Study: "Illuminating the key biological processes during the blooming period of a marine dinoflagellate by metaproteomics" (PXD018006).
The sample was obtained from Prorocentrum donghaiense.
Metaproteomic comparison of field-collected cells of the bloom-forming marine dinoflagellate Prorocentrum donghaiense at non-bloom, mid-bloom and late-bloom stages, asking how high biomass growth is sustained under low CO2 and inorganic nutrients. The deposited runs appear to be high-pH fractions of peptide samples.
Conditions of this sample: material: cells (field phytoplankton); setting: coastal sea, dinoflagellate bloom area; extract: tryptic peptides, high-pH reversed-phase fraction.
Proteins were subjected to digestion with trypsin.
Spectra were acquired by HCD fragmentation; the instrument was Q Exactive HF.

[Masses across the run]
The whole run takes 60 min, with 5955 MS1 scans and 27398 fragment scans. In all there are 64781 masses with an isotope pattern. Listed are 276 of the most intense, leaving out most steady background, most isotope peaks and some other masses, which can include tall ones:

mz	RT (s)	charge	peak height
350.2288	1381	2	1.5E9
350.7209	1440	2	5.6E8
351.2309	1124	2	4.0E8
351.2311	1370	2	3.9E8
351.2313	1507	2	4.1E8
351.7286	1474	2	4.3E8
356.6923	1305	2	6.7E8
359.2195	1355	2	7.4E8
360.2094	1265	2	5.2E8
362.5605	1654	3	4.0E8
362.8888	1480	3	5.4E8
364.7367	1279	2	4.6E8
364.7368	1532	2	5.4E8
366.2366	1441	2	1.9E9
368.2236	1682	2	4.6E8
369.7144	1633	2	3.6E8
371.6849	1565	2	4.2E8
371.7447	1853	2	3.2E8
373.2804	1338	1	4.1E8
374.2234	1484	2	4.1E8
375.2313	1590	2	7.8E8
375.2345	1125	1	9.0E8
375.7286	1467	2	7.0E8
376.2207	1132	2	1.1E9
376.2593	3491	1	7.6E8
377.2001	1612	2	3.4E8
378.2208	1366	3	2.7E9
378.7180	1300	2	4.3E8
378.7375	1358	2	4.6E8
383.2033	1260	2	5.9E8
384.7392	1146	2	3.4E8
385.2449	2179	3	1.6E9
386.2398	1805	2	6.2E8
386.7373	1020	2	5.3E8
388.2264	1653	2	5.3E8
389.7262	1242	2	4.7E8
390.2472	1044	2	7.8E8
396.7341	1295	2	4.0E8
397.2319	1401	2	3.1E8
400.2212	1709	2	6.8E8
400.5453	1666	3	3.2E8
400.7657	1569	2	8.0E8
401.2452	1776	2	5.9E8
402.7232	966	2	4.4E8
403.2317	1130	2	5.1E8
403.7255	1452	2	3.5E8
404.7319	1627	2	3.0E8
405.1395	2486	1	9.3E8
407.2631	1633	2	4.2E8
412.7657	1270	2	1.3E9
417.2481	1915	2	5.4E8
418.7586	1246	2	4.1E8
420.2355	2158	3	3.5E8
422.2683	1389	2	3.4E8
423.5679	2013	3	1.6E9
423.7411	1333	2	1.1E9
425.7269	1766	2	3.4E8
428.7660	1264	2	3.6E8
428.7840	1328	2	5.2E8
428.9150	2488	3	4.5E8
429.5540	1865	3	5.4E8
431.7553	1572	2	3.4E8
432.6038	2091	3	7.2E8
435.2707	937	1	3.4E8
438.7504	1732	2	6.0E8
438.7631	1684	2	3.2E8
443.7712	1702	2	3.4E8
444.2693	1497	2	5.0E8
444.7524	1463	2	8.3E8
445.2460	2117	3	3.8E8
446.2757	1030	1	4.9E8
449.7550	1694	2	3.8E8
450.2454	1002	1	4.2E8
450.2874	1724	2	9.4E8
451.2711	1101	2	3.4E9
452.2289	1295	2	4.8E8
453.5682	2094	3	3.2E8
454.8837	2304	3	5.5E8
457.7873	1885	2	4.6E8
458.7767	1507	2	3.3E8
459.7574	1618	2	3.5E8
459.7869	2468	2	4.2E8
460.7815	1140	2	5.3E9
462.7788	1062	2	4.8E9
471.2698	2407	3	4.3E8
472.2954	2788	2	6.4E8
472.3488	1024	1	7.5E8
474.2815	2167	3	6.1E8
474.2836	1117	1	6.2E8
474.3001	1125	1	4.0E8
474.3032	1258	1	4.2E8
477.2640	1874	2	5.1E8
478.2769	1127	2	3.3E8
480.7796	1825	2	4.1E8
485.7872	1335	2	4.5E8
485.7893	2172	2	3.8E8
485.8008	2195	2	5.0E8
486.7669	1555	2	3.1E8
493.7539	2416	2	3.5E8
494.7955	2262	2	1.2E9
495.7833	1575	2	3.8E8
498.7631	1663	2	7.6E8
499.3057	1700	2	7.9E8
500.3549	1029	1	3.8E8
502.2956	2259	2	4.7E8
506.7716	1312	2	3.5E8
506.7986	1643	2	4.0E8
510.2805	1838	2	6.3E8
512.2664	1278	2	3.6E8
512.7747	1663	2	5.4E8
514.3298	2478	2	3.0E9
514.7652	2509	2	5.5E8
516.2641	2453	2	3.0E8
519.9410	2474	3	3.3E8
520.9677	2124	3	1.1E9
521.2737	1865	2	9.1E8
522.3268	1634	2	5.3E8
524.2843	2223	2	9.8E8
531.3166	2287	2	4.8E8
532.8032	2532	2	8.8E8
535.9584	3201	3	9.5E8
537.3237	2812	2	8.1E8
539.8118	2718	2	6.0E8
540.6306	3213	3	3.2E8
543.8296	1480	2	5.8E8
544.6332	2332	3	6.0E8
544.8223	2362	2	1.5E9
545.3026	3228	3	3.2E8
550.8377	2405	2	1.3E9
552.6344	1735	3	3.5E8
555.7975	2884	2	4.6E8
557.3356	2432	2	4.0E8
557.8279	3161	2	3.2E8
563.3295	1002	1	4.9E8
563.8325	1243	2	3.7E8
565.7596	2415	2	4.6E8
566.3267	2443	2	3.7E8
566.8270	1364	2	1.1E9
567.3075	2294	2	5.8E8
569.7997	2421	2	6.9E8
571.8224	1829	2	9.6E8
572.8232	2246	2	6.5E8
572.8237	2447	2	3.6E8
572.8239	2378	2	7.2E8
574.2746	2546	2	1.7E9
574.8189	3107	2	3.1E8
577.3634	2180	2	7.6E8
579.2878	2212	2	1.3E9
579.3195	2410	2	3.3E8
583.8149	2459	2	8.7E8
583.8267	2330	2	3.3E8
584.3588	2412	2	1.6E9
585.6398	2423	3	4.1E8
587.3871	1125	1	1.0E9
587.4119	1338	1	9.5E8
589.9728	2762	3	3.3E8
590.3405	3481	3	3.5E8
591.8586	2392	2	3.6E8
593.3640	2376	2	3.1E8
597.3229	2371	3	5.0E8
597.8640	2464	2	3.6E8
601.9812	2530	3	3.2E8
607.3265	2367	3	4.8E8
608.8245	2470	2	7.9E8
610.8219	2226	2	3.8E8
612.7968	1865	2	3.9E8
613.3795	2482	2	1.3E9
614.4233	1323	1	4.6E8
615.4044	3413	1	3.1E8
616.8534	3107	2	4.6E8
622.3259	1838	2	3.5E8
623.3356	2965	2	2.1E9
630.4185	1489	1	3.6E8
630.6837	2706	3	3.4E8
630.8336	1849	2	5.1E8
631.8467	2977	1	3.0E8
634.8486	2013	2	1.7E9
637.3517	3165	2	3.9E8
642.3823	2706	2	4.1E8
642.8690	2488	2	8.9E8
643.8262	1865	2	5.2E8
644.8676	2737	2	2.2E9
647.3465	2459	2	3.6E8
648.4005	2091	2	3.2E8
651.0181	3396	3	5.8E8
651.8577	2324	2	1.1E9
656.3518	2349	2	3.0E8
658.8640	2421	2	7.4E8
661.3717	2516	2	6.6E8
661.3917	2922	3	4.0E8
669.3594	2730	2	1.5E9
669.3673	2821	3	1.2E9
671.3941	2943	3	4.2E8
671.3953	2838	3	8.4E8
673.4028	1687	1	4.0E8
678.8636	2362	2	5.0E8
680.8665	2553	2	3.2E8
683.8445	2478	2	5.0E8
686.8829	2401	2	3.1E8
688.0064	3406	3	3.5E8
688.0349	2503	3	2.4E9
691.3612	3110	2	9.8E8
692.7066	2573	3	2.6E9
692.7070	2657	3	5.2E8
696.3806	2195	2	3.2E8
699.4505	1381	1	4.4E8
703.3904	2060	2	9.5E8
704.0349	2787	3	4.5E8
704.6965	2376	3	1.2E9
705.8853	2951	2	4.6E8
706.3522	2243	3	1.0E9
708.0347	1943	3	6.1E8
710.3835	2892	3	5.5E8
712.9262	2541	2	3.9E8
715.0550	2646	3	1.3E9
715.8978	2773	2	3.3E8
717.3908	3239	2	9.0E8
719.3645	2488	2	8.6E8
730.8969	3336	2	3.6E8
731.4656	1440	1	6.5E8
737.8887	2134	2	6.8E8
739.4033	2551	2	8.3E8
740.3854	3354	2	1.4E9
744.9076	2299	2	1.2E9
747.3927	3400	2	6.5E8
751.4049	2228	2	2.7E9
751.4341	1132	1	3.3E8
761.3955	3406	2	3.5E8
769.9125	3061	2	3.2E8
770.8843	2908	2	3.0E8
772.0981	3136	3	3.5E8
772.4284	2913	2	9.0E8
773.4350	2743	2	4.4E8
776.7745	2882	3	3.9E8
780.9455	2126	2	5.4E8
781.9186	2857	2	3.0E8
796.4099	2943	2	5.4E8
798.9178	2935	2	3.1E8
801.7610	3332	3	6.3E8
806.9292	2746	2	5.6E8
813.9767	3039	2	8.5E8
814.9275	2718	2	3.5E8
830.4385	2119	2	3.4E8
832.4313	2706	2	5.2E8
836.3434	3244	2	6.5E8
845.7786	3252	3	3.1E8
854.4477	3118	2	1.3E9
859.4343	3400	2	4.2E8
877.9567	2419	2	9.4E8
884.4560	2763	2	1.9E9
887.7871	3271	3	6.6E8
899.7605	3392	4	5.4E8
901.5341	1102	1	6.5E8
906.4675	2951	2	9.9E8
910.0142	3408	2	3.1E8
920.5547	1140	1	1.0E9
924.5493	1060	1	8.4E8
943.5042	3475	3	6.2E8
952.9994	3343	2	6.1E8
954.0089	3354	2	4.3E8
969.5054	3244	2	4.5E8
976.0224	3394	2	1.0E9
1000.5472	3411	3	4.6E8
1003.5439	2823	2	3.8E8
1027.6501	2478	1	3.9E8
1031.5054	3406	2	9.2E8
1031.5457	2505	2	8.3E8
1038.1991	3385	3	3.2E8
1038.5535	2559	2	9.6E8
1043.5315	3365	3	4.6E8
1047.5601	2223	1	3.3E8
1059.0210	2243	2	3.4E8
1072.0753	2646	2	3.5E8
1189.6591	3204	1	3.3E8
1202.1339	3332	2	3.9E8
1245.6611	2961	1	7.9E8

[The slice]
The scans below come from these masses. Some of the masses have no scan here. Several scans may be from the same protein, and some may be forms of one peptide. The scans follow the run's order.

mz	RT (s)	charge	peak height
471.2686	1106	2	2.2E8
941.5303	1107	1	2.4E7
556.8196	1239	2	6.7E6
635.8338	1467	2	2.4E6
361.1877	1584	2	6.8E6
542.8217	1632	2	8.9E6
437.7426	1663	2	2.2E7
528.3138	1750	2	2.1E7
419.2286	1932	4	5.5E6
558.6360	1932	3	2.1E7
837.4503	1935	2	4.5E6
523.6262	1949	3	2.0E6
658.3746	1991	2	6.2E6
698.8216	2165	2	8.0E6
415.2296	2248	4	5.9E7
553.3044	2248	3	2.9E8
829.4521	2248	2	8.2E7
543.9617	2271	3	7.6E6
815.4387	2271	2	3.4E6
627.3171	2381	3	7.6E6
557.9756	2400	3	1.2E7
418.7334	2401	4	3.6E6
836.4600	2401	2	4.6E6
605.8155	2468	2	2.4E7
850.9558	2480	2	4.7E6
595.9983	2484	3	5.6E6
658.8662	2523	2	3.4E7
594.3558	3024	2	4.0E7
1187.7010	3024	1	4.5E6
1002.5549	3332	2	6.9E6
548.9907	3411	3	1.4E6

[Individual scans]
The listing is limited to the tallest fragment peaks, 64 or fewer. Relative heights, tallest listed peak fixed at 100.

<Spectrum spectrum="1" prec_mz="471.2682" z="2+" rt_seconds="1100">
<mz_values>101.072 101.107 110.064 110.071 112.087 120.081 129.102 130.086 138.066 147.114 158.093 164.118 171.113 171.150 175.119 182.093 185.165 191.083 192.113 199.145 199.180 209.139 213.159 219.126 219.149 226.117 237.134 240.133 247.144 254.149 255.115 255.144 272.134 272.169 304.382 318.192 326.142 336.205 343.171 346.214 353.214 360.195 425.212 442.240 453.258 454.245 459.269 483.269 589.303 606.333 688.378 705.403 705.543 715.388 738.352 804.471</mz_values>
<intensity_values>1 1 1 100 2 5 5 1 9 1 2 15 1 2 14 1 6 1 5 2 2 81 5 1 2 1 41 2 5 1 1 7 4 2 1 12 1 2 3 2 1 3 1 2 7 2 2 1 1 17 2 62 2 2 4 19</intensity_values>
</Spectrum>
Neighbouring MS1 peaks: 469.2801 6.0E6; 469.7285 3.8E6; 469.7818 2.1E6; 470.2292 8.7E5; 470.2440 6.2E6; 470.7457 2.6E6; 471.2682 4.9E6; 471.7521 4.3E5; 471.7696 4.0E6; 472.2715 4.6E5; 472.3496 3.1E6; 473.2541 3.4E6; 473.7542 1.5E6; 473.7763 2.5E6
Peak labels:
- y1, 175.119
- y3, 360.195
- y4, 459.269
- y5, 606.333
- y6, 705.403
- y7, 804.471
- b2, 237.134
- b3, 336.205
- b4, 483.269
- y1-17, 158.093
- y2-17, 272.134
- y3-17, 343.171
- y4-17, 442.240
- y5-17, 589.303
- y6-17, 688.378
- b2-18, 219.126
- b3-18, 318.192
- a2, 209.139
- internal-VA, 171.113
- internal-VV-28, 171.150
- internal-VV, 199.145
- internal-VF-28, 219.149
- internal-VF, 247.144
- internal-VVF, 346.214
- imm H, 110.071
- imm R-17, 112.087
- imm F, 120.081
Best hit: HVVFVANR (prob. 0.99)

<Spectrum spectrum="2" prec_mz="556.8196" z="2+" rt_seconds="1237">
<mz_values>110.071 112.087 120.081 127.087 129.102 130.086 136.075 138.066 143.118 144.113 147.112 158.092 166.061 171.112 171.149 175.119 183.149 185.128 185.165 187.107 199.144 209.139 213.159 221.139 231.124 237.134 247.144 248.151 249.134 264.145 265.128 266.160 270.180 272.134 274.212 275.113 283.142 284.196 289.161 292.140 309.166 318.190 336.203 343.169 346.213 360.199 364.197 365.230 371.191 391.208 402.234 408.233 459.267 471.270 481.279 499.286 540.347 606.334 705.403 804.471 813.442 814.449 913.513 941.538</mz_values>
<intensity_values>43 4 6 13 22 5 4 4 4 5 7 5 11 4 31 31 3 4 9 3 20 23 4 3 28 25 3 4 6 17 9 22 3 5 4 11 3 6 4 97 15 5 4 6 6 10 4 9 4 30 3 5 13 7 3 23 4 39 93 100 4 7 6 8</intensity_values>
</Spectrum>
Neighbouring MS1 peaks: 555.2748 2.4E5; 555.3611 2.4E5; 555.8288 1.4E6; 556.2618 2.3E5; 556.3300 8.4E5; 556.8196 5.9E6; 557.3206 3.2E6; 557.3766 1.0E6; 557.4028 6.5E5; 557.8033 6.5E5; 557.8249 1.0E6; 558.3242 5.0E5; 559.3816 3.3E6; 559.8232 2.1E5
Compared with scan 1, this peptide measures about 171.10 Da heavier. Recurring here: scan 1's y1, y3, y4, y5, y6 and y7. Shifted by that mass: that scan's b2 to 408.233 (b3 here).
Peak labels:
- y1, 175.119
- y2, 289.161
- y3, 360.199
- y4, 459.267
- y5, 606.334
- y6, 705.403
- y7, 804.471
- y8, 941.538
- y8^2+, 471.270
- b2, 309.166
- b3, 408.233
- y1-17, 158.092
- y2-17, 272.134
- y3-17, 343.169
- b2-17, 292.140
- b3-17, 391.208
- a1, 144.113
- internal-VA-28, 143.118
- internal-VA, 171.112
- internal-VV-28, 171.149
- internal-VV, 199.144
- internal-HV-28, 209.139
- internal-HV, 237.134
- internal-VF, 247.144
- internal-HVV, 336.203
- internal-VVF, 346.213
- imm H, 110.071
- imm R-17, 112.087
- imm F, 120.081
Best hit: K(+43.01)HVVFVANR (prob. 0.60); (+43.01)-KHVVFVANR (prob. 0.30)

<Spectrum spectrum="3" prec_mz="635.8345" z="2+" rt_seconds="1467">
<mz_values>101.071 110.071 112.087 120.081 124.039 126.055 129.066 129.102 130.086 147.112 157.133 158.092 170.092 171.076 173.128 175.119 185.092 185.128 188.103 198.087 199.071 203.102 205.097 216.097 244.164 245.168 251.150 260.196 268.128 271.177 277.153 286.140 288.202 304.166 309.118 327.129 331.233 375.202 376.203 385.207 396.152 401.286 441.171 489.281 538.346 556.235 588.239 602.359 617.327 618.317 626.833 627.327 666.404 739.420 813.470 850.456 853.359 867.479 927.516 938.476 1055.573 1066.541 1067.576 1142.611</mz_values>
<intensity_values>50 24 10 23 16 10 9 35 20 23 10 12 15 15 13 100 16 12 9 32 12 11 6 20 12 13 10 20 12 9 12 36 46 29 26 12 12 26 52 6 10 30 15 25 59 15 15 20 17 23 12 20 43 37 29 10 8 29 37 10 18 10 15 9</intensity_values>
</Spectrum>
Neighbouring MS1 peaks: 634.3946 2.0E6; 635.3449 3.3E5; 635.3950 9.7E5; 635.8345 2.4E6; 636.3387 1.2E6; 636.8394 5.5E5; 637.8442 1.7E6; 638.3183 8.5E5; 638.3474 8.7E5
Peak labels:
- y1, 175.119
- y2, 288.202
- y3, 401.286
- y4, 538.346
- y5, 666.404
- y6, 813.470
- y7, 927.516
- y8, 1055.573
- y9, 1142.611
- b2, 216.097
- y1-17, 158.092
- y2-17, 271.177
- b2-18, 198.087
- b2-17, 199.071
- b3-17, 327.129
- b4-17, 441.171
- b5-17, 588.239
- b7-17, 853.359
- a1, 101.071
- a2, 188.103
- parent-18^2+, 626.833
- parent-17^2+, 627.327
- internal-HI, 251.150
- imm H, 110.071
- imm R-17, 112.087
- imm F, 120.081
Best hit: QSQNFQHILR (prob. 0.99)

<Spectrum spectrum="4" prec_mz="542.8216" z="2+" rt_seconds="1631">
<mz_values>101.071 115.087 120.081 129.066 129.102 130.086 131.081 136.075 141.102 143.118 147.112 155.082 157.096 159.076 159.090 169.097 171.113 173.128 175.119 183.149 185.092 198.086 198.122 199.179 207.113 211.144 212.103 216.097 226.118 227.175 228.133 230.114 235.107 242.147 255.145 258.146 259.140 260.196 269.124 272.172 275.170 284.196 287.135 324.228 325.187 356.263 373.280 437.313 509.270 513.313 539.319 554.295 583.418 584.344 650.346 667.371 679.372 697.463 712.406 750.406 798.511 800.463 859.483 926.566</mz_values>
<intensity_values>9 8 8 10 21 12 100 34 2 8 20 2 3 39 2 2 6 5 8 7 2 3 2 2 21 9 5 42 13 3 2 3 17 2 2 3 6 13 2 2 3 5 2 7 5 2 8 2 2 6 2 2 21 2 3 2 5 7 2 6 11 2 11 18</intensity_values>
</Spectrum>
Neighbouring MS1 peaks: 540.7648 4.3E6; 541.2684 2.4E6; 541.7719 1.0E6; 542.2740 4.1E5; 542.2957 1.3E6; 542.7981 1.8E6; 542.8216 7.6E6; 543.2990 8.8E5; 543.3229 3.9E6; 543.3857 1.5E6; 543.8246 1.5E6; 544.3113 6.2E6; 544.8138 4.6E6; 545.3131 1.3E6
Peak labels:
- y1, 147.112
- y2, 260.196
- y3, 373.280
- y5, 583.418
- y6, 697.463
- y7, 798.511
- y9, 926.566
- b2, 159.076
- b3, 216.097
- b4, 287.135
- y1-18, 129.102
- y1-17, 130.086
- b3-18, 198.086
- b4-18, 269.124
- a2, 131.081
- a4, 259.140
- internal-AG-28, 101.071
- internal-AG, 129.066
- internal-PI-28, 183.149
- internal-II-28, 199.179
- internal-PI, 211.144
- internal-NP, 212.103
- internal-II, 227.175
- internal-GAT, 230.114
- internal-PII, 324.228
- internal-NPI, 325.187
- internal-PIIL, 437.313
Best hit: SAGATNPIILK (prob. 0.99)

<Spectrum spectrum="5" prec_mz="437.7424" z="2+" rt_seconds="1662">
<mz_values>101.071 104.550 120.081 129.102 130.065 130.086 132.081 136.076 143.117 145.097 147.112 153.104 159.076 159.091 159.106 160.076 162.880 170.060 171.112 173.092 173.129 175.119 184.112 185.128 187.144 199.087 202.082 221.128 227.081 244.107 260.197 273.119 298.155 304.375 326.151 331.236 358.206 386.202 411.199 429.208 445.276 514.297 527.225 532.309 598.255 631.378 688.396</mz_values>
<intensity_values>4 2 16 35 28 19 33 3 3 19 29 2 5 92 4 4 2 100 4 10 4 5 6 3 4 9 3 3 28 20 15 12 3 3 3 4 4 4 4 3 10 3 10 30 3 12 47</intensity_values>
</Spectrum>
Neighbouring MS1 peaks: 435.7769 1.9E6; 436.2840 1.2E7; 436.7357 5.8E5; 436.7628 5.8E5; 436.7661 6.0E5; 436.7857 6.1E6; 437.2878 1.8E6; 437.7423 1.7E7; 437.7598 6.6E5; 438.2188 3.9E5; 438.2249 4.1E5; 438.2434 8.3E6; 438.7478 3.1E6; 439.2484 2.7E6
Peak labels:
- y1, 147.112
- y2, 260.197
- y3, 331.236
- y5, 445.276
- y6, 532.309
- y7, 631.378
- y8, 688.396
- b2, 244.107
- y1-18, 129.102
- y1-17, 130.086
- y6-18, 514.297
- internal-AL, 185.128
- internal-SGG, 202.082
- internal-SGGA, 273.119
- imm W, 159.091
Best hit: WGVSGGALK (prob. 0.99)

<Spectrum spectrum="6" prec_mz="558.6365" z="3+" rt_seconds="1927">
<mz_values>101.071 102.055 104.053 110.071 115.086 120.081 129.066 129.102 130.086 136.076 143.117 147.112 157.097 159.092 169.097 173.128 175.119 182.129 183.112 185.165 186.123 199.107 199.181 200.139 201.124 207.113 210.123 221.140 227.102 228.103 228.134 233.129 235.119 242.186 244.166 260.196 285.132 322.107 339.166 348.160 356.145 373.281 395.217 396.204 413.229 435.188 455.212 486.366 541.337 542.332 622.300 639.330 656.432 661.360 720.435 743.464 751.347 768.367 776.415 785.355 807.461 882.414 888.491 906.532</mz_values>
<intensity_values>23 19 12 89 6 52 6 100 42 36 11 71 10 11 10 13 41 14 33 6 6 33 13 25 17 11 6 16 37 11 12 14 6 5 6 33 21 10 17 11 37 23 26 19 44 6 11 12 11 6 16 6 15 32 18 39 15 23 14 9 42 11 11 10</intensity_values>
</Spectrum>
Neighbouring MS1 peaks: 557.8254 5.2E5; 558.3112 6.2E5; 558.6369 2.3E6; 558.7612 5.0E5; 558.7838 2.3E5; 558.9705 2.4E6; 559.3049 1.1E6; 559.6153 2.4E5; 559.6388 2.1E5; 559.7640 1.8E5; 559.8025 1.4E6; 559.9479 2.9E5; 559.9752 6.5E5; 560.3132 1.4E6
Peak labels:
- y1, 147.112
- y2, 260.196
- y3, 373.281
- y4, 486.366
- y6, 720.435
- y7, 807.461
- y8, 906.532
- b3, 413.229
- b5, 639.330
- b6, 768.367
- y1-18, 129.102
- y1-17, 130.086
- y2-18, 242.186
- y6-64, 656.432
- y7-64, 743.464
- b3-18, 395.217
- b3-17, 396.204
- b5-17, 622.300
- b6-17, 751.347
- internal-PE-28, 199.107
- internal-PE, 227.102
- internal-HP, 235.119
- internal-SSM(+15.99), 322.107
- internal-SM(+15.99)I, 348.160
- internal-PEE, 356.145
- internal-SSM(+15.99)I, 435.188
- internal-PEEV, 455.212
- imm E, 102.055
- imm M, 104.053
- imm H, 110.071
- imm F, 120.081
Best hit: KFHPEEVSSM(+15.99)ILLK (prob. 0.99)

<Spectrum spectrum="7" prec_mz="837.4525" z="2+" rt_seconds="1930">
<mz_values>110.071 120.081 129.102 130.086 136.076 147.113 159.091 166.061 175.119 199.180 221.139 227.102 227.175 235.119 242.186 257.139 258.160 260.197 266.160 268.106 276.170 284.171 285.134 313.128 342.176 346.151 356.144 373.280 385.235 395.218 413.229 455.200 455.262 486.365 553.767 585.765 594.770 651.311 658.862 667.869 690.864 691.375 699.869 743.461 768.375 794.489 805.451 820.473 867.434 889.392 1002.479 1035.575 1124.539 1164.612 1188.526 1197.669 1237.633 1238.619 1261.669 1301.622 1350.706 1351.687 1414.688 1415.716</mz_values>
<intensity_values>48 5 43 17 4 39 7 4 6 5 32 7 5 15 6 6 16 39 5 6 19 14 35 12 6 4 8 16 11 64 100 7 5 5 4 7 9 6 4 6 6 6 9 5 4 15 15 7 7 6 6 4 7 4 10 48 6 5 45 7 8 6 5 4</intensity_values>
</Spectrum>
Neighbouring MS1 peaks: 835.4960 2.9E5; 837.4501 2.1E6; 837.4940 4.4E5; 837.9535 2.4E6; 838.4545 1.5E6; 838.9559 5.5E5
Same neutral mass as scan 6, in a different charge state and at about the same time. The peaks in common include scan 6's b3, b6, y1, y2, y3 and y4.
Peak labels:
- y1, 147.113
- y2, 260.197
- y3, 373.280
- y4, 486.365
- y9, 1035.575
- y10, 1164.612
- y11, 1261.669
- y12^2+, 699.869
- b2, 276.170
- b3, 413.229
- b6, 768.375
- b7, 867.434
- b10, 1188.526
- b10^2+, 594.770
- b11, 1301.622
- b11^2+, 651.311
- b12, 1414.688
- y1-18, 129.102
- y1-17, 130.086
- y2-18, 242.186
- y7-64, 743.461
- y11-64, 1197.669
- y12-64^2+, 667.869
- y12-18^2+, 690.864
- b2-18, 258.160
- b3-18, 395.218
- b10-64, 1124.539
- b10-18^2+, 585.765
- b12-64, 1350.706
- a3, 385.235
- parent-64^2+, 805.451
- internal-IL-28, 199.180
- internal-PE, 227.102
- internal-IL, 227.175
- internal-HP, 235.119
- internal-FH-28, 257.139
- internal-FH, 285.134
- internal-PEE, 356.144
- imm H, 110.071
- imm F, 120.081
Best hit: KFHPEEVSSM(+15.99)ILLK (prob. 0.99)

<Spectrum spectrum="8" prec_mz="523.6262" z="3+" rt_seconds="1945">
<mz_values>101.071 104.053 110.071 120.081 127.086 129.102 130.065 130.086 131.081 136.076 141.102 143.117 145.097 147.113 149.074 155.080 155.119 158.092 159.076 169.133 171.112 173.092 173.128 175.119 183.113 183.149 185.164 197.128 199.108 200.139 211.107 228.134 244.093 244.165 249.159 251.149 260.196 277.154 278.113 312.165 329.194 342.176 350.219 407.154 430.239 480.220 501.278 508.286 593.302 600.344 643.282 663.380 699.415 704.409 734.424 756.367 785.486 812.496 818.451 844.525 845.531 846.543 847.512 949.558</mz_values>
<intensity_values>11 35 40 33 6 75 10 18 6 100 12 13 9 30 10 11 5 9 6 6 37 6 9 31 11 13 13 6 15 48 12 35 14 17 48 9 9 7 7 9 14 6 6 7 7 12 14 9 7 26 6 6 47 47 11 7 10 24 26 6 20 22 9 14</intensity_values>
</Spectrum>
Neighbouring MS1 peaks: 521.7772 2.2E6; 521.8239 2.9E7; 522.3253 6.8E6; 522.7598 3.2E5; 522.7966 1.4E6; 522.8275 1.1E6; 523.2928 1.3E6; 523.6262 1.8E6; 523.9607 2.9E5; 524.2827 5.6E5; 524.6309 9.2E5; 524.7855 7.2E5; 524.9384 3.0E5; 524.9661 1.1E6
Peak labels:
- y1, 175.119
- y3, 329.194
- y4, 430.239
- y5, 501.278
- y6, 600.344
- y7, 699.415
- y8, 812.496
- y9, 949.558
- b2, 277.154
- b6, 756.367
- y1-17, 158.092
- y3-17, 312.165
- a2, 249.159
- internal-VHI, 350.219
- internal-YNE, 407.154
- internal-NEVH, 480.220
- imm H, 110.071
- imm Y, 136.076
Best hit: LYNEVHIVVATPGR via the M+1 peak (prob. 0.99)

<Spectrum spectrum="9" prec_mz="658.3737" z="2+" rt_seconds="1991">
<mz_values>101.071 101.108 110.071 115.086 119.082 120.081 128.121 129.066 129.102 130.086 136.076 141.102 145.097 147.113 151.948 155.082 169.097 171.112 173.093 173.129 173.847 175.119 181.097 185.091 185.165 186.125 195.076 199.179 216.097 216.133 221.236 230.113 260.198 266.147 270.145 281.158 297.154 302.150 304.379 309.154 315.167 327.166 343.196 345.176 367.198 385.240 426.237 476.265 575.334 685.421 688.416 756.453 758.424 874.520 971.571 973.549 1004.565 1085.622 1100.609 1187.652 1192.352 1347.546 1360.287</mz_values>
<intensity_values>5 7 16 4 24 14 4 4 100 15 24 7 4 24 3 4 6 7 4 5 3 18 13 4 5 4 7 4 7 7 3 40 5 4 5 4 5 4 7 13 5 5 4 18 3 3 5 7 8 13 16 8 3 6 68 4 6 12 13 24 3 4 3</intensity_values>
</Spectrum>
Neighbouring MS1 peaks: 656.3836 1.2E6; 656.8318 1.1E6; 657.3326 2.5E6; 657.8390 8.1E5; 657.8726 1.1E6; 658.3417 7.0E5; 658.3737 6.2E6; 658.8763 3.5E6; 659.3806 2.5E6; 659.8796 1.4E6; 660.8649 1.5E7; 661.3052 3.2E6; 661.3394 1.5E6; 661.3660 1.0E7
Peak labels:
- y1, 175.119
- y4, 476.265
- y5, 575.334
- y6, 688.416
- y8, 874.520
- y9, 971.571
- y10, 1100.609
- y11, 1187.652
- b2, 216.133
- b3, 345.176
- b3-18, 327.166
- a1, 101.108
Best hit: KSEPSVIVAMVR (prob. 0.99)

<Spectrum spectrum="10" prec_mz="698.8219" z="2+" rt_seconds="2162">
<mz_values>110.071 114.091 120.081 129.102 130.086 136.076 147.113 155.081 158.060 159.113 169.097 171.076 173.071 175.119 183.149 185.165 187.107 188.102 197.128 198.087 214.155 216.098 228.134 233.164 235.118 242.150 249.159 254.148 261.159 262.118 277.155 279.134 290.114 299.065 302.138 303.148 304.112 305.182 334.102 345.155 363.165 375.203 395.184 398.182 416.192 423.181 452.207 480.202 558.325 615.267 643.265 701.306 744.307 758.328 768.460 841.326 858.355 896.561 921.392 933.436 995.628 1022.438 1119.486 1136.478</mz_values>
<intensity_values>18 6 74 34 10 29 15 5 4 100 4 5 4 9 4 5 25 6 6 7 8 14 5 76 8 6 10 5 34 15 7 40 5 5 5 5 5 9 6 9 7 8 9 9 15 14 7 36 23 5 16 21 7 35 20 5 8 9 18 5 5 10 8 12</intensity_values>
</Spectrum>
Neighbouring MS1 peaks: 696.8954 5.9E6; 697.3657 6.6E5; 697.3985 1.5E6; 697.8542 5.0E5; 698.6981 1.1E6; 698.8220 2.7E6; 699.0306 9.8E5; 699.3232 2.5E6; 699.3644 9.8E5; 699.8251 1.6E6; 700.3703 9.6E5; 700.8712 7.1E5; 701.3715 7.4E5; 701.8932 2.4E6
Peak labels:
- y2, 279.134
- y3, 416.192
- y6, 701.306
- y7, 758.328
- y8, 921.392
- y9, 1022.438
- y10, 1136.478
- b2, 261.159
- b3, 375.203
- y3-18, 398.182
- a2, 233.164
- internal-GP, 155.081
- internal-NT-28, 188.102
- internal-NT-18, 198.087
- internal-NT, 216.098
- internal-HP, 235.118
- internal-FN, 262.118
- internal-FNT-18, 345.155
- internal-FNT, 363.165
- internal-PGMH, 423.181
- imm H, 110.071
- imm F, 120.081
- imm Y, 136.076
Best hit: IFNTYGPGMHPY (prob. 0.99)

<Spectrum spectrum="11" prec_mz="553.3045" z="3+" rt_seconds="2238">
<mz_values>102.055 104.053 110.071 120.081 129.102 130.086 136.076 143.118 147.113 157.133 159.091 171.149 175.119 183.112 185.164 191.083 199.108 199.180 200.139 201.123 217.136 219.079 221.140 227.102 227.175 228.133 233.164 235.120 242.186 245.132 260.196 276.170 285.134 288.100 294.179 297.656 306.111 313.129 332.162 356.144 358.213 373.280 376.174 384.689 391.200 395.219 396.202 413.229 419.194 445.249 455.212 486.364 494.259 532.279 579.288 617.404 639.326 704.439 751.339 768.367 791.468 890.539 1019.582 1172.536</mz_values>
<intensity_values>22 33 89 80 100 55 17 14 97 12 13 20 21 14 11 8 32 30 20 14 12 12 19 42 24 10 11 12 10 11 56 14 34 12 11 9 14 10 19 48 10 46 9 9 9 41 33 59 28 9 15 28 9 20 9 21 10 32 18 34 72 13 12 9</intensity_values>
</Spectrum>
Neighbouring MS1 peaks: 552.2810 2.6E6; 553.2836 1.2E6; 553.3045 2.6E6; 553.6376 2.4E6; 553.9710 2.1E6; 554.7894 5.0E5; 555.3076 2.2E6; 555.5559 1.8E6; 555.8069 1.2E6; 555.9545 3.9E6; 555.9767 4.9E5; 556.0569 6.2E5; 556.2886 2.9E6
Compared with scan 6, this peptide measures about 16.00 Da lighter. Recurring here: scan 6's b3, b5, b6, y1, y2, y3 and y4. Moved by the same mass: scan 6's y6 to 704.439, y7 to 791.468, y8 to 890.539.
Peak labels:
- y1, 147.113
- y2, 260.196
- y3, 373.280
- y4, 486.364
- y5, 617.404
- y6, 704.439
- y7, 791.468
- y8, 890.539
- y9, 1019.582
- b2, 276.170
- b3, 413.229
- b5, 639.326
- b6, 768.367
- b6^2+, 384.689
- b10, 1172.536
- y1-18, 129.102
- y1-17, 130.086
- y2-18, 242.186
- b3-18, 395.219
- b3-17, 396.202
- b6-17, 751.339
- b6-17^2+, 376.174
- internal-SM-28, 191.083
- internal-PE-28, 199.108
- internal-IL-28, 199.180
- internal-MI-28, 217.136
- internal-SM, 219.079
- internal-PE, 227.102
- internal-IL, 227.175
- internal-HP, 235.120
- internal-MI, 245.132
- internal-FH, 285.134
- internal-SSM-18, 288.100
- internal-SSM, 306.111
- internal-SMI, 332.162
- internal-PEE, 356.144
- internal-MIL, 358.213
- internal-SSMI, 419.194
- internal-SMIL, 445.249
- internal-PEEV, 455.212
- imm E, 102.055
- imm M, 104.053
- imm H, 110.071
- imm F, 120.081
Best hit: KFHPEEVSSMILLK (prob. 0.99)

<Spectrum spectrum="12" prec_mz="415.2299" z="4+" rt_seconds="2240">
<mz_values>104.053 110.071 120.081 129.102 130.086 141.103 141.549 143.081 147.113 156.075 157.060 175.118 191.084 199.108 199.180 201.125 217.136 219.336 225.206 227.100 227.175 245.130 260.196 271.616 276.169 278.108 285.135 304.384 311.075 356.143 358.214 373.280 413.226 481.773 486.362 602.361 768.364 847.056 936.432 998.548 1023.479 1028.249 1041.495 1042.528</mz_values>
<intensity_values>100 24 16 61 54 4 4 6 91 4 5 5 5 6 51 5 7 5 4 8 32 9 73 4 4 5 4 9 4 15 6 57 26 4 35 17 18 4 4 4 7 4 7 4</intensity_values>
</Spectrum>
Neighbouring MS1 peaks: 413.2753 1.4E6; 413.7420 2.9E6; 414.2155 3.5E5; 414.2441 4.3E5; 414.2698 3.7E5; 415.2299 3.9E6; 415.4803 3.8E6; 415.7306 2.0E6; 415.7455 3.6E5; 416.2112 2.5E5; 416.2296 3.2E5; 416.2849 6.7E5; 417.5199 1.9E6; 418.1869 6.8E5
The same neutral mass as scan 11, at another charge and at about the same time. The peaks in common include scan 11's b2, b3, b6, y1, y2, y3 and y4.
Peak labels:
- y1, 147.113
- y2, 260.196
- y3, 373.280
- y4, 486.362
- b2, 276.169
- b3, 413.226
- b6, 768.364
- b9, 1041.495
- y1-18, 129.102
- y1-17, 130.086
- b9-18, 1023.479
- internal-PE-28, 199.108
- internal-IL-28, 199.180
- internal-MI-28, 217.136
- internal-PE, 227.100
- internal-IL, 227.175
- internal-MI, 245.130
- internal-FH, 285.135
- internal-PEE, 356.143
- internal-MIL, 358.214
- imm M, 104.053
- imm H, 110.071
- imm F, 120.081
Best hit: KFHPEEVSSMILLK (prob. 0.99)

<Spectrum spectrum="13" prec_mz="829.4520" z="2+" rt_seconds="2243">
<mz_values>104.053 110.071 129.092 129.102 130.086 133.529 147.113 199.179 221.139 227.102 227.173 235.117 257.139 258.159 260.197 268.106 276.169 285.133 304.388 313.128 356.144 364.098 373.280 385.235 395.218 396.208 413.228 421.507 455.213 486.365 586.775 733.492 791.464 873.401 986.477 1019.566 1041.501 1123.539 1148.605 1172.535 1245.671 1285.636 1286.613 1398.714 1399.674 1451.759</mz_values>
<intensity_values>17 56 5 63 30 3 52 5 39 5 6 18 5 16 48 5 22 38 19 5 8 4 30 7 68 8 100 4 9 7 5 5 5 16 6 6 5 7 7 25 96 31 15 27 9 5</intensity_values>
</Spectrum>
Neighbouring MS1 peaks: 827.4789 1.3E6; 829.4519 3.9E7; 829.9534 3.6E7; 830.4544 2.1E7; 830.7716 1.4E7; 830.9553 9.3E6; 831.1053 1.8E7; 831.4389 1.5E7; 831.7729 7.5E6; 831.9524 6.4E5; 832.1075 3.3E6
The same neutral mass as scan 12, at another charge and at about the same time. The peaks in common include scan 12's b2, b3, b9, y1, y2, y3 and y4.
Peak labels:
- y1, 147.113
- y2, 260.197
- y3, 373.280
- y4, 486.365
- y7, 791.464
- y9, 1019.566
- y10, 1148.605
- y11, 1245.671
- b2, 276.169
- b3, 413.228
- b9, 1041.501
- b10, 1172.535
- b10^2+, 586.775
- b11, 1285.636
- b12, 1398.714
- y1-18, 129.102
- y1-17, 130.086
- b2-18, 258.159
- b3-18, 395.218
- b3-17, 396.208
- a3, 385.235
- internal-IL-28, 199.179
- internal-PE, 227.102
- internal-IL, 227.173
- internal-HP, 235.117
- internal-FH-28, 257.139
- internal-FH, 285.133
- internal-PEE, 356.144
- internal-PEEV, 455.213
- imm M, 104.053
- imm H, 110.071
Best hit: KFHPEEVSSMILLK (prob. 0.99)

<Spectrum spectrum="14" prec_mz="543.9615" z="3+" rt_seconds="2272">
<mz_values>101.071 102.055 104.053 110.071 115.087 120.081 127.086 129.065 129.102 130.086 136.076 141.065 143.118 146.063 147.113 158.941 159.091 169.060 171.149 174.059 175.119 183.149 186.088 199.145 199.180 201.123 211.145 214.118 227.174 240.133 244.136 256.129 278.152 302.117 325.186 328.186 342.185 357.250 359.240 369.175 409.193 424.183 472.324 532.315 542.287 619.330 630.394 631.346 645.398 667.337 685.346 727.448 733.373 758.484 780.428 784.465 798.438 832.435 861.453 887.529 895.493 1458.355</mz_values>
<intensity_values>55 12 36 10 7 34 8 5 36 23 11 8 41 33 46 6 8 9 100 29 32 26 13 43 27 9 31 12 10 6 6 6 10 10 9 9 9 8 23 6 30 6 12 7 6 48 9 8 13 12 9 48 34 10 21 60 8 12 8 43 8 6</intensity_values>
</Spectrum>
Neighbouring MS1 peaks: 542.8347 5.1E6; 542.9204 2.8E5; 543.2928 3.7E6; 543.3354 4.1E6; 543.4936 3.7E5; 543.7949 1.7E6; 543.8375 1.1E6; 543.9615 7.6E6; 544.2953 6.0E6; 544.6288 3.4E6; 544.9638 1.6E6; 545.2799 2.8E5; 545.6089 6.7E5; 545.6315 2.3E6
Peak labels:
- y1, 147.113
- y2, 278.152
- y3, 409.193
- y5, 619.330
- y6, 733.373
- y7, 832.435
- b6, 685.346
- b7, 798.438
- y1-18, 129.102
- y1-17, 130.086
- b2-17, 240.133
- b2-18^2+, 120.081
- b3-17, 369.175
- b6-18, 667.337
- b7-18, 780.428
- a1, 101.071
- internal-NPI, 325.186
- internal-PIM, 342.185
- imm E, 102.055
- imm M, 104.053
Best hit: QKELEGIVNPIMMK (prob. 0.99)

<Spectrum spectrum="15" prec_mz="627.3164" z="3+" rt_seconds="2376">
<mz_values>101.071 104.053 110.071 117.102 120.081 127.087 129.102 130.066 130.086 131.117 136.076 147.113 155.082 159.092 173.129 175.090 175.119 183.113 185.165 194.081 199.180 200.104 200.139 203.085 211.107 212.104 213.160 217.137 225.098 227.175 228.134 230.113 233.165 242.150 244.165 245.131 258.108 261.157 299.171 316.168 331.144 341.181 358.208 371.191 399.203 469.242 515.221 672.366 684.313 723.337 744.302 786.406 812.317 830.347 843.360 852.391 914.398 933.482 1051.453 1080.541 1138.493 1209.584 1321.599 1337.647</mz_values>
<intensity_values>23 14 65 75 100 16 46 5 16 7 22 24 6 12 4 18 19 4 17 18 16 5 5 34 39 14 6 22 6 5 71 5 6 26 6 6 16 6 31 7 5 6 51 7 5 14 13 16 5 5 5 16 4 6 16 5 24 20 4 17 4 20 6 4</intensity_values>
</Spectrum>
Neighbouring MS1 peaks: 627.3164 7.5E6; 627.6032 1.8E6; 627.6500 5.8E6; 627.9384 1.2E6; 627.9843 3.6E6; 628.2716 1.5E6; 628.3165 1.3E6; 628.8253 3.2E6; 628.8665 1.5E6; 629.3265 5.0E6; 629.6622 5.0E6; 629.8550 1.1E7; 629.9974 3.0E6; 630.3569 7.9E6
Peak labels:
- y1, 147.113
- y2, 261.157
- y3, 358.208
- y6, 672.366
- y7, 786.406
- y8, 933.482
- y9, 1080.541
- y10, 1209.584
- y11, 1337.647
- b2, 228.134
- b3, 299.171
- y1-18, 129.102
- y1-17, 130.086
- y3-17, 341.181
- y4-18, 469.242
- b2-17, 211.107
- a2, 200.139
- internal-AM-28, 175.090
- internal-QA, 200.104
- internal-AM, 203.085
- internal-PN, 212.104
- internal-MI-28, 217.137
- internal-QE-28, 230.113
- internal-IQ, 242.150
- internal-MI, 245.131
- internal-QE, 258.108
- internal-AMI, 316.168
- internal-QAM, 331.144
- internal-IQE, 371.191
- imm Q, 101.071
- imm M, 104.053
- imm F, 120.081
Best hit: VQAMIQEFFNGKEPNK (prob. 0.99)

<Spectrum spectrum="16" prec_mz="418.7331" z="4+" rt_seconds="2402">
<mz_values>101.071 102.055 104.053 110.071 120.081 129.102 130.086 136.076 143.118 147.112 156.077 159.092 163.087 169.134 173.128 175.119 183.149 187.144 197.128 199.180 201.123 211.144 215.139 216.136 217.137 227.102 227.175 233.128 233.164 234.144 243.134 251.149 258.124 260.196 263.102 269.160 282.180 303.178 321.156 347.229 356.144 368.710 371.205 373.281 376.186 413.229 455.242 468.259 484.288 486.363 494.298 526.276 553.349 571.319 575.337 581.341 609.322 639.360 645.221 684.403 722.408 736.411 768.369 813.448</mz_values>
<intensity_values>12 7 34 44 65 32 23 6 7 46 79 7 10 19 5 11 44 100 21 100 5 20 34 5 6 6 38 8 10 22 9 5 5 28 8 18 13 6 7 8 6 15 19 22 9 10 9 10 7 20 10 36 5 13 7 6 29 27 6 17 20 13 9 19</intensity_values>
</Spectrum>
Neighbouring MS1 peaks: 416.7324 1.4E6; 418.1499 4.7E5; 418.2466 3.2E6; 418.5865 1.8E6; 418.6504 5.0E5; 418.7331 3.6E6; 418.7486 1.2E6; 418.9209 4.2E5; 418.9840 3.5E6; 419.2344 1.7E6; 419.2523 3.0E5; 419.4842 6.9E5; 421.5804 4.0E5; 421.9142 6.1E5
Peak labels:
- y1, 147.112
- y2, 260.196
- y3, 373.281
- y3^2+, 187.144
- y4, 486.363
- b3, 413.229
- b6, 768.369
- y1-18, 129.102
- y1-17, 130.086
- internal-PEE, 356.144
- imm E, 102.055
- imm M, 104.053
- imm H, 110.071
- imm F, 120.081
Best hit: KFHPEEISSMILLK (prob. 0.90)

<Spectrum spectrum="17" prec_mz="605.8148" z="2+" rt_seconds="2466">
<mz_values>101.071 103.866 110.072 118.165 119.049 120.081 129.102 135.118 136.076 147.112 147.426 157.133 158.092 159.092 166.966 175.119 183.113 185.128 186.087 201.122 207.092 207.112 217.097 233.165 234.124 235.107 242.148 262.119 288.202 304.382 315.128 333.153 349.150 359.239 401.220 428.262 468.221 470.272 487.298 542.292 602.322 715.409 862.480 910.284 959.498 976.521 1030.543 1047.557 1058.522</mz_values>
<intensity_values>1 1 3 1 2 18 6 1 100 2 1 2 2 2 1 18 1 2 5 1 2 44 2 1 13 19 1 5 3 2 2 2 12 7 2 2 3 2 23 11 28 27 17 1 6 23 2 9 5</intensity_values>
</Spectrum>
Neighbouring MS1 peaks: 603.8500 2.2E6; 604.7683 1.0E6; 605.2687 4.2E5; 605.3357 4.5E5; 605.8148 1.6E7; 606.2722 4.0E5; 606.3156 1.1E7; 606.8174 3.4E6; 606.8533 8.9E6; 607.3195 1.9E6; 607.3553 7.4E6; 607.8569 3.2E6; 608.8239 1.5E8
Peak labels:
- y1, 175.119
- y2, 288.202
- y3, 359.239
- y4, 487.298
- y5, 602.322
- y6, 715.409
- y7, 862.480
- y8, 976.521
- y9, 1047.557
- b2, 235.107
- b3, 349.150
- y1-17, 158.092
- y4-17, 470.272
- y8-17, 959.498
- b2-18, 217.097
- a2, 207.112
- internal-AL-28, 157.133
- internal-AL, 185.128
- internal-AN, 186.087
- internal-NF-28, 234.124
- internal-NF, 262.119
- internal-DQA, 315.128
- internal-ANF, 333.153
- imm Q, 101.071
- imm F, 120.081
- imm Y, 136.076
Best hit: YANFLDQALR (prob. 0.99)

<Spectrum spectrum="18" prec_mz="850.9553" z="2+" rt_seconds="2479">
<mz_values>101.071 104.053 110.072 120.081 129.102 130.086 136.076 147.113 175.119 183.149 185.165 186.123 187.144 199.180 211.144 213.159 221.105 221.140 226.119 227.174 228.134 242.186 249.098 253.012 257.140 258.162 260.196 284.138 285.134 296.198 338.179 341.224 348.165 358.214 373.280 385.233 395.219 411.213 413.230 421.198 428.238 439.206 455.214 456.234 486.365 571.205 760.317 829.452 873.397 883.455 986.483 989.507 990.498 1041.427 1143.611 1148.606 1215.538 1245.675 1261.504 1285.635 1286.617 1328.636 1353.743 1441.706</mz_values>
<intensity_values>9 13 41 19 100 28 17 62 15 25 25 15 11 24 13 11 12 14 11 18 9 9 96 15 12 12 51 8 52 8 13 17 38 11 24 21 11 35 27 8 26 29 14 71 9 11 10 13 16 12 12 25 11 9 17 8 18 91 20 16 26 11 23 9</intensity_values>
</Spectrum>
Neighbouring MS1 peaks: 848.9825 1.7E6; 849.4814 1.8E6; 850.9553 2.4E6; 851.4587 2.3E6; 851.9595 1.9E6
Peak labels:
- y1, 147.113
- y2, 260.196
- y3, 373.280
- y4, 486.365
- y11, 1245.675
- b3, 456.234
- b10, 1215.538
- b11, 1328.636
- b12, 1441.706
- y1-18, 129.102
- y1-17, 130.086
- y2-18, 242.186
- b3-17, 439.206
- a3, 428.238
- internal-MIL, 358.214
- internal-PEEV, 455.214
- imm M, 104.053
- imm H, 110.072
- imm F, 120.081
Best hit: K(+43.01)FHPEEVSSMILLK (prob. 0.40)

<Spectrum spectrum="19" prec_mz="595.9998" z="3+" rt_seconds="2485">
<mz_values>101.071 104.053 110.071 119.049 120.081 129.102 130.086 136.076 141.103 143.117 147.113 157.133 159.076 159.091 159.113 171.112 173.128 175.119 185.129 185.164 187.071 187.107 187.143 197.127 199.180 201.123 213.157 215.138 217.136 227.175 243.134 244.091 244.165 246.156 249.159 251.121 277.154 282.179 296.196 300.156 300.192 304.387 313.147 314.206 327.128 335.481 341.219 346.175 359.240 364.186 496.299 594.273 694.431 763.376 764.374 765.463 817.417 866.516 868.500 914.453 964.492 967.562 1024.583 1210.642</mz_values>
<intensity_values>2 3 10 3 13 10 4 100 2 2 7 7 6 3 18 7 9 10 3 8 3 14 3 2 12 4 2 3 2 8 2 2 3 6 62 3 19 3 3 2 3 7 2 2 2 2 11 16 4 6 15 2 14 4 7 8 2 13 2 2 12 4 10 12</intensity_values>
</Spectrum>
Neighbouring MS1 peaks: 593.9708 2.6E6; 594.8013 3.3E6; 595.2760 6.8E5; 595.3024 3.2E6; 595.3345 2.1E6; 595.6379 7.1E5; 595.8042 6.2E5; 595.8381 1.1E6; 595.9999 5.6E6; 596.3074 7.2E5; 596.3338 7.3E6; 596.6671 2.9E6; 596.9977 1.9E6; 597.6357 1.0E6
Peak labels:
- y1, 175.119
- y2, 246.156
- y3, 359.240
- y4, 496.299
- y6, 694.431
- y7, 765.463
- y8, 866.516
- y9, 967.562
- y10, 1024.583
- y12, 1210.642
- b2, 277.154
- b3, 364.186
- b3-18, 346.175
- a2, 249.159
- internal-IG-28, 143.117
- internal-LA-28, 157.133
- internal-GT, 159.076
- internal-SV-28, 159.113
- internal-IG, 171.112
- internal-LS-28, 173.128
- internal-LA, 185.129
- internal-VI-28, 185.164
- internal-GE, 187.071
- internal-SV, 187.107
- internal-LS, 201.123
- internal-VI, 213.157
- internal-GEG, 244.091
- internal-LSV-18, 282.179
- internal-IGE, 300.156
- internal-LSV, 300.192
- imm H, 110.071
- imm Y, 136.076
Best hit: YLSVIGEGTTAVVHLAR (prob. 0.99)

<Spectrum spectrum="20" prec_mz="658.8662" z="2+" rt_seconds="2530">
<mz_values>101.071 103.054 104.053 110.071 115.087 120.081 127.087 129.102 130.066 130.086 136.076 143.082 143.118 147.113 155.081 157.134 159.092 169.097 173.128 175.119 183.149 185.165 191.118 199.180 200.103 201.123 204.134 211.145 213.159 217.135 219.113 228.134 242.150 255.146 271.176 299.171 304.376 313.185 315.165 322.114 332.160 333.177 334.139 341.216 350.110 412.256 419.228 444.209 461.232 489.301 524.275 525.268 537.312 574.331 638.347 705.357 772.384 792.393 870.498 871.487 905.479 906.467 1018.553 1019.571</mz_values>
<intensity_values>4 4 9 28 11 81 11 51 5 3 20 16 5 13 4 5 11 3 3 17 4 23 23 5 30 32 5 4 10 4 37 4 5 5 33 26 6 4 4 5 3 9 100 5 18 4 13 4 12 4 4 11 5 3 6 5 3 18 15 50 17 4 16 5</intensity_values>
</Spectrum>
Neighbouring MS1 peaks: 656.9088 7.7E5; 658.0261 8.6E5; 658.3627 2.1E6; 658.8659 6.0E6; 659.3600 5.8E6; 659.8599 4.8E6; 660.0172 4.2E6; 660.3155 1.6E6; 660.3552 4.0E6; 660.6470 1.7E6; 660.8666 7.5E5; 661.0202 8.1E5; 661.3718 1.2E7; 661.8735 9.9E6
Peak labels:
- y1, 147.113
- y2, 204.134
- y3, 333.177
- y4, 461.232
- y6, 705.357
- y7, 792.393
- y8, 905.479
- y9, 1018.553
- b2, 143.082
- b3, 200.103
- b4, 299.171
- b5, 412.256
- y1-18, 129.102
- y1-17, 130.086
- y3-18, 315.165
- y4-17, 444.209
- a2, 115.087
- a4, 271.176
- internal-AGV, 228.134
- internal-AGVI, 341.216
- imm Q, 101.071
- imm M, 104.053
Best hit: AAGVILSMIQEGK (prob. 0.99)

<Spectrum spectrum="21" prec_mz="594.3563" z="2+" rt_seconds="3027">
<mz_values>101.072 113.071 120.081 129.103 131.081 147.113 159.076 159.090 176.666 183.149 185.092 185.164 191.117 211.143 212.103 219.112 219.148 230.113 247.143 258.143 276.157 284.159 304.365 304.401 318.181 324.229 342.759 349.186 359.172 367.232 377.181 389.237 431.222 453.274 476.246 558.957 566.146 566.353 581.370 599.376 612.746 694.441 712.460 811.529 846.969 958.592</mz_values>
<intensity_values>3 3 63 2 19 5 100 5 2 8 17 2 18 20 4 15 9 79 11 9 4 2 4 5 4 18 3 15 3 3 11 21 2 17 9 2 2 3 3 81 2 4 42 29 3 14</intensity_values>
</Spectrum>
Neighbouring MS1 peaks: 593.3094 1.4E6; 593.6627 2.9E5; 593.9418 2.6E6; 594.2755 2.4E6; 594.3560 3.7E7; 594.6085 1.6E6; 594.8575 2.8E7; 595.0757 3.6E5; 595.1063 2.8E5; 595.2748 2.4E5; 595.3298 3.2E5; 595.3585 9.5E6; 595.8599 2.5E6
Peak labels:
- y1, 147.113
- y2, 276.157
- y3, 389.237
- y5, 599.376
- y6, 712.460
- y7, 811.529
- y8, 958.592
- b2, 159.076
- b3, 230.113
- b4, 377.181
- b5, 476.246
- y1-18, 129.103
- y2-18, 258.143
- y5-18, 581.370
- b3-18, 212.103
- b4-18, 359.172
- a2, 131.081
- a4, 349.186
- internal-IP-28, 183.149
- internal-AF-28, 191.117
- internal-IP, 211.143
- internal-AF, 219.112
- internal-FV-28, 219.148
- internal-FV, 247.143
- internal-AFV, 318.181
- internal-IPL, 324.229
- imm F, 120.081
Best hit: TGAFVIPLLEK (prob. 0.99)

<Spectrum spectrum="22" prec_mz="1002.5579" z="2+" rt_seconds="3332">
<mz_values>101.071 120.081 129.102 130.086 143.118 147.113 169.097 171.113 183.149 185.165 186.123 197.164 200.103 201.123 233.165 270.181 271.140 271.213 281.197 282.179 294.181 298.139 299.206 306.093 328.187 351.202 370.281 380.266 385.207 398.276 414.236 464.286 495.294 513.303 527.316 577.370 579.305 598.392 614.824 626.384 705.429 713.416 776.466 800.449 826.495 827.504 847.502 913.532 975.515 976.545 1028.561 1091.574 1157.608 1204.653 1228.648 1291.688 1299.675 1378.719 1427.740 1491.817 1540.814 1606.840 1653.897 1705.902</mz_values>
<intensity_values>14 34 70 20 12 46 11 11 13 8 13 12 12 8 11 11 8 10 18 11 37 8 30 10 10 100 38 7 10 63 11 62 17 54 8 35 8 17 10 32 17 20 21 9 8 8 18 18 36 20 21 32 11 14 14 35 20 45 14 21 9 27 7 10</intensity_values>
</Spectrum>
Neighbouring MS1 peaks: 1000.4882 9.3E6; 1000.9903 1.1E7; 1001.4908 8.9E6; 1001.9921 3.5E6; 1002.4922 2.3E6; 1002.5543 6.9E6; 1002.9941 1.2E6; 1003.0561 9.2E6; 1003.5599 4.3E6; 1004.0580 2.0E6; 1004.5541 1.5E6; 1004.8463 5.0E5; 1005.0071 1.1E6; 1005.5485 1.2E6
Peak labels: no assignments
Best hit: unassigned

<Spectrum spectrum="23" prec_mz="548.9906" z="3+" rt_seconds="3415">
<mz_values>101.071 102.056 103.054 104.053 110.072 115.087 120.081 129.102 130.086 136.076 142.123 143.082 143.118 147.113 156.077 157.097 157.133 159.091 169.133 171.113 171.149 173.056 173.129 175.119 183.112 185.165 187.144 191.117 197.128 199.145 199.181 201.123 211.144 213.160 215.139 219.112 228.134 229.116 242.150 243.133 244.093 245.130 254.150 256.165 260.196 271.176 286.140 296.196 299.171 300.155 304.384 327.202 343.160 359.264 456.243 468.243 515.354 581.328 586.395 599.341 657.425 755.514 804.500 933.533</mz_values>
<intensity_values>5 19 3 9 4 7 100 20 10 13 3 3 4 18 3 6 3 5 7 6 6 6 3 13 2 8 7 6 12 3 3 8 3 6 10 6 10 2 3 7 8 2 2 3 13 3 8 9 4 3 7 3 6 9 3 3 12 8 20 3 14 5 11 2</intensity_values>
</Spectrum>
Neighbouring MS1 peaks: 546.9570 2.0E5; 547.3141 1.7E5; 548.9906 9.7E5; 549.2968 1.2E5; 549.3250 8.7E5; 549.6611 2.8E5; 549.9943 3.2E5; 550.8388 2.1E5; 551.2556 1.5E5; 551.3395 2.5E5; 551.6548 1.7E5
Peak labels:
- y1, 147.113
- y2, 260.196
- y3, 359.264
- y5, 515.354
- y6, 586.395
- y7, 657.425
- y8, 804.500
- y9, 933.533
- b2, 215.139
- b6, 599.341
- y1-18, 129.102
- y1-17, 130.086
- b2-18, 197.128
- b3-18, 296.196
- b6-18, 581.328
- a2, 187.144
- internal-AA-28, 115.087
- internal-AA, 143.082
- internal-VG, 157.097
- internal-VV-28, 171.149
- internal-TV-28, 173.129
- internal-TV-18, 183.112
- internal-VL-28, 185.165
- internal-FA-28, 191.117
- internal-VV, 199.145
- internal-TV, 201.123
- internal-VL, 213.160
- internal-FA, 219.112
- internal-AGV, 228.134
- internal-EI, 243.133
- internal-VVG, 256.165
- internal-VGE, 286.140
- internal-AAGV, 299.171
- internal-GEI, 300.155
- internal-AGVV, 327.202
- imm E, 102.056
- imm F, 120.081
Best hit: LTVVGEIEFAAGVVLK (prob. 0.99)

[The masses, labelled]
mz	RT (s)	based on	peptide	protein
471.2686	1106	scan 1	HVVFVANR	40S ribosomal protein S7 (A0ABN9RNP8)
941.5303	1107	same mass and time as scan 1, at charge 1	HVVFVANR	40S ribosomal protein S7 (A0ABN9RNP8)
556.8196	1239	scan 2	K(+43.01)HVVFVANR (site uncertain)	40S ribosomal protein S7 (A0ABN9RNP8)
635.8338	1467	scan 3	QSQNFQHILR	40S ribosomal protein S18 (A0ABN9UL79)
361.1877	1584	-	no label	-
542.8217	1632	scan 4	SAGATNPIILK	Uncharacterized protein (A0ABN9XFL0)
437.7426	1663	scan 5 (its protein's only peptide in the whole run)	WGVSGGALK	Uncharacterized protein (A0ABN9SKD0) (rests on one peptide)
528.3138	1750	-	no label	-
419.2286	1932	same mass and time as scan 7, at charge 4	KFHPEEVSSM(+15.99)ILLK	a variant or close relative of Heat shock protein 70 (A0ABN9RQZ7)
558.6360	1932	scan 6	KFHPEEVSSM(+15.99)ILLK	a variant or close relative of Heat shock protein 70 (A0ABN9RQZ7)
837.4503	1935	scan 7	KFHPEEVSSM(+15.99)ILLK	a variant or close relative of Heat shock protein 70 (A0ABN9RQZ7)
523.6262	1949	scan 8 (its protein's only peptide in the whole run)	LYNEVHIVVATPGR via the M+1 peak	Helicase ATP-binding domain-containing protein (A0ABN9QR87) (rests on one peptide)
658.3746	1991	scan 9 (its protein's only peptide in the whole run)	KSEPSVIVAMVR	Protein kinase domain-containing protein (A0ABN9SDE3) (rests on one peptide)
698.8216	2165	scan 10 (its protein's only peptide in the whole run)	IFNTYGPGMHPY	UDP-glucuronate decarboxylase (A0ABN9XNA1) (rests on one peptide)
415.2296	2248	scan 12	KFHPEEVSSMILLK	a variant or close relative of Heat shock protein 70 (A0ABN9RQZ7)
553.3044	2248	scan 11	KFHPEEVSSMILLK	a variant or close relative of Heat shock protein 70 (A0ABN9RQZ7)
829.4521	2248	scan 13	KFHPEEVSSMILLK	a variant or close relative of Heat shock protein 70 (A0ABN9RQZ7)
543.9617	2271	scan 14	QKELEGIVNPIMMK	Heat shock protein 70 (A0ABN9RQZ7)
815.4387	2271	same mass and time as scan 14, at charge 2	QKELEGIVNPIMMK	Heat shock protein 70 (A0ABN9RQZ7)
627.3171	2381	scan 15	VQAMIQEFFNGKEPNK	Heat shock protein 70 (A0ABN9RQZ7)
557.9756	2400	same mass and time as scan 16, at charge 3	KFHPEEISSMILLK	Heat shock protein 70 (A0ABN9RQZ7)
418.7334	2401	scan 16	KFHPEEISSMILLK	Heat shock protein 70 (A0ABN9RQZ7)
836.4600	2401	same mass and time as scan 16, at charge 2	KFHPEEISSMILLK	Heat shock protein 70 (A0ABN9RQZ7)
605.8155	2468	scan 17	YANFLDQALR	40S ribosomal protein S18 (A0ABN9UL79)
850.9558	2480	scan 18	K(+43.01)FHPEEVSSMILLK (only a guess)	a variant or close relative of Heat shock protein 70 (A0ABN9RQZ7), if the peptide is right
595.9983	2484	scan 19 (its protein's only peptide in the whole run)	YLSVIGEGTTAVVHLAR	Protein kinase domain-containing protein (A0ABN9SAP3) (rests on one peptide)
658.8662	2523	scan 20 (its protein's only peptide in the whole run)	AAGVILSMIQEGK	RuvB-like helicase (A0ABN9S9B1) (rests on one peptide)
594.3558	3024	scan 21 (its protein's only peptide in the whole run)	TGAFVIPLLEK	Helicase ATP-binding domain-containing protein (A0ABN9QR87) (rests on one peptide)
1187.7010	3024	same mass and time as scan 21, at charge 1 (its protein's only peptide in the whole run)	TGAFVIPLLEK	Helicase ATP-binding domain-containing protein (A0ABN9QR87) (rests on one peptide)
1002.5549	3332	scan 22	no label	-
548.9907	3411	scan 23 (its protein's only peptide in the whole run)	LTVVGEIEFAAGVVLK	UTP--glucose-1-phosphate uridylyltransferase (A0ABN9P6H1) (rests on one peptide)

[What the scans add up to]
- Scans 1 and 2: 2 peptides of 40S ribosomal protein S7 (PCOR1329_LOCUS21439, A0ABN9RNP8, Prorocentrum cordatum). These scans cover residues 114-122 of its 208 residues.
- Scans 3 and 17: 2 peptides of 40S ribosomal protein S18 (PCOR1329_LOCUS49514, A0ABN9UL79, Prorocentrum cordatum). These scans cover residues 25-34 and 119-128 of its 171 residues.
- Scans 6, 7, 11, 12, 13, 14, 15 and 16: 4 peptides of Heat shock protein 70 (PCOR1329_LOCUS22529, A0ABN9RQZ7, Prorocentrum cordatum) or of its close relatives. Scan 18 may belong here too.
- Scans 8 and 21: 2 peptides of Helicase ATP-binding domain-containing protein (PCOR1329_LOCUS14244, A0ABN9QR87, Prorocentrum cordatum). These scans cover residues 39-49 and 103-116 of its 200 residues.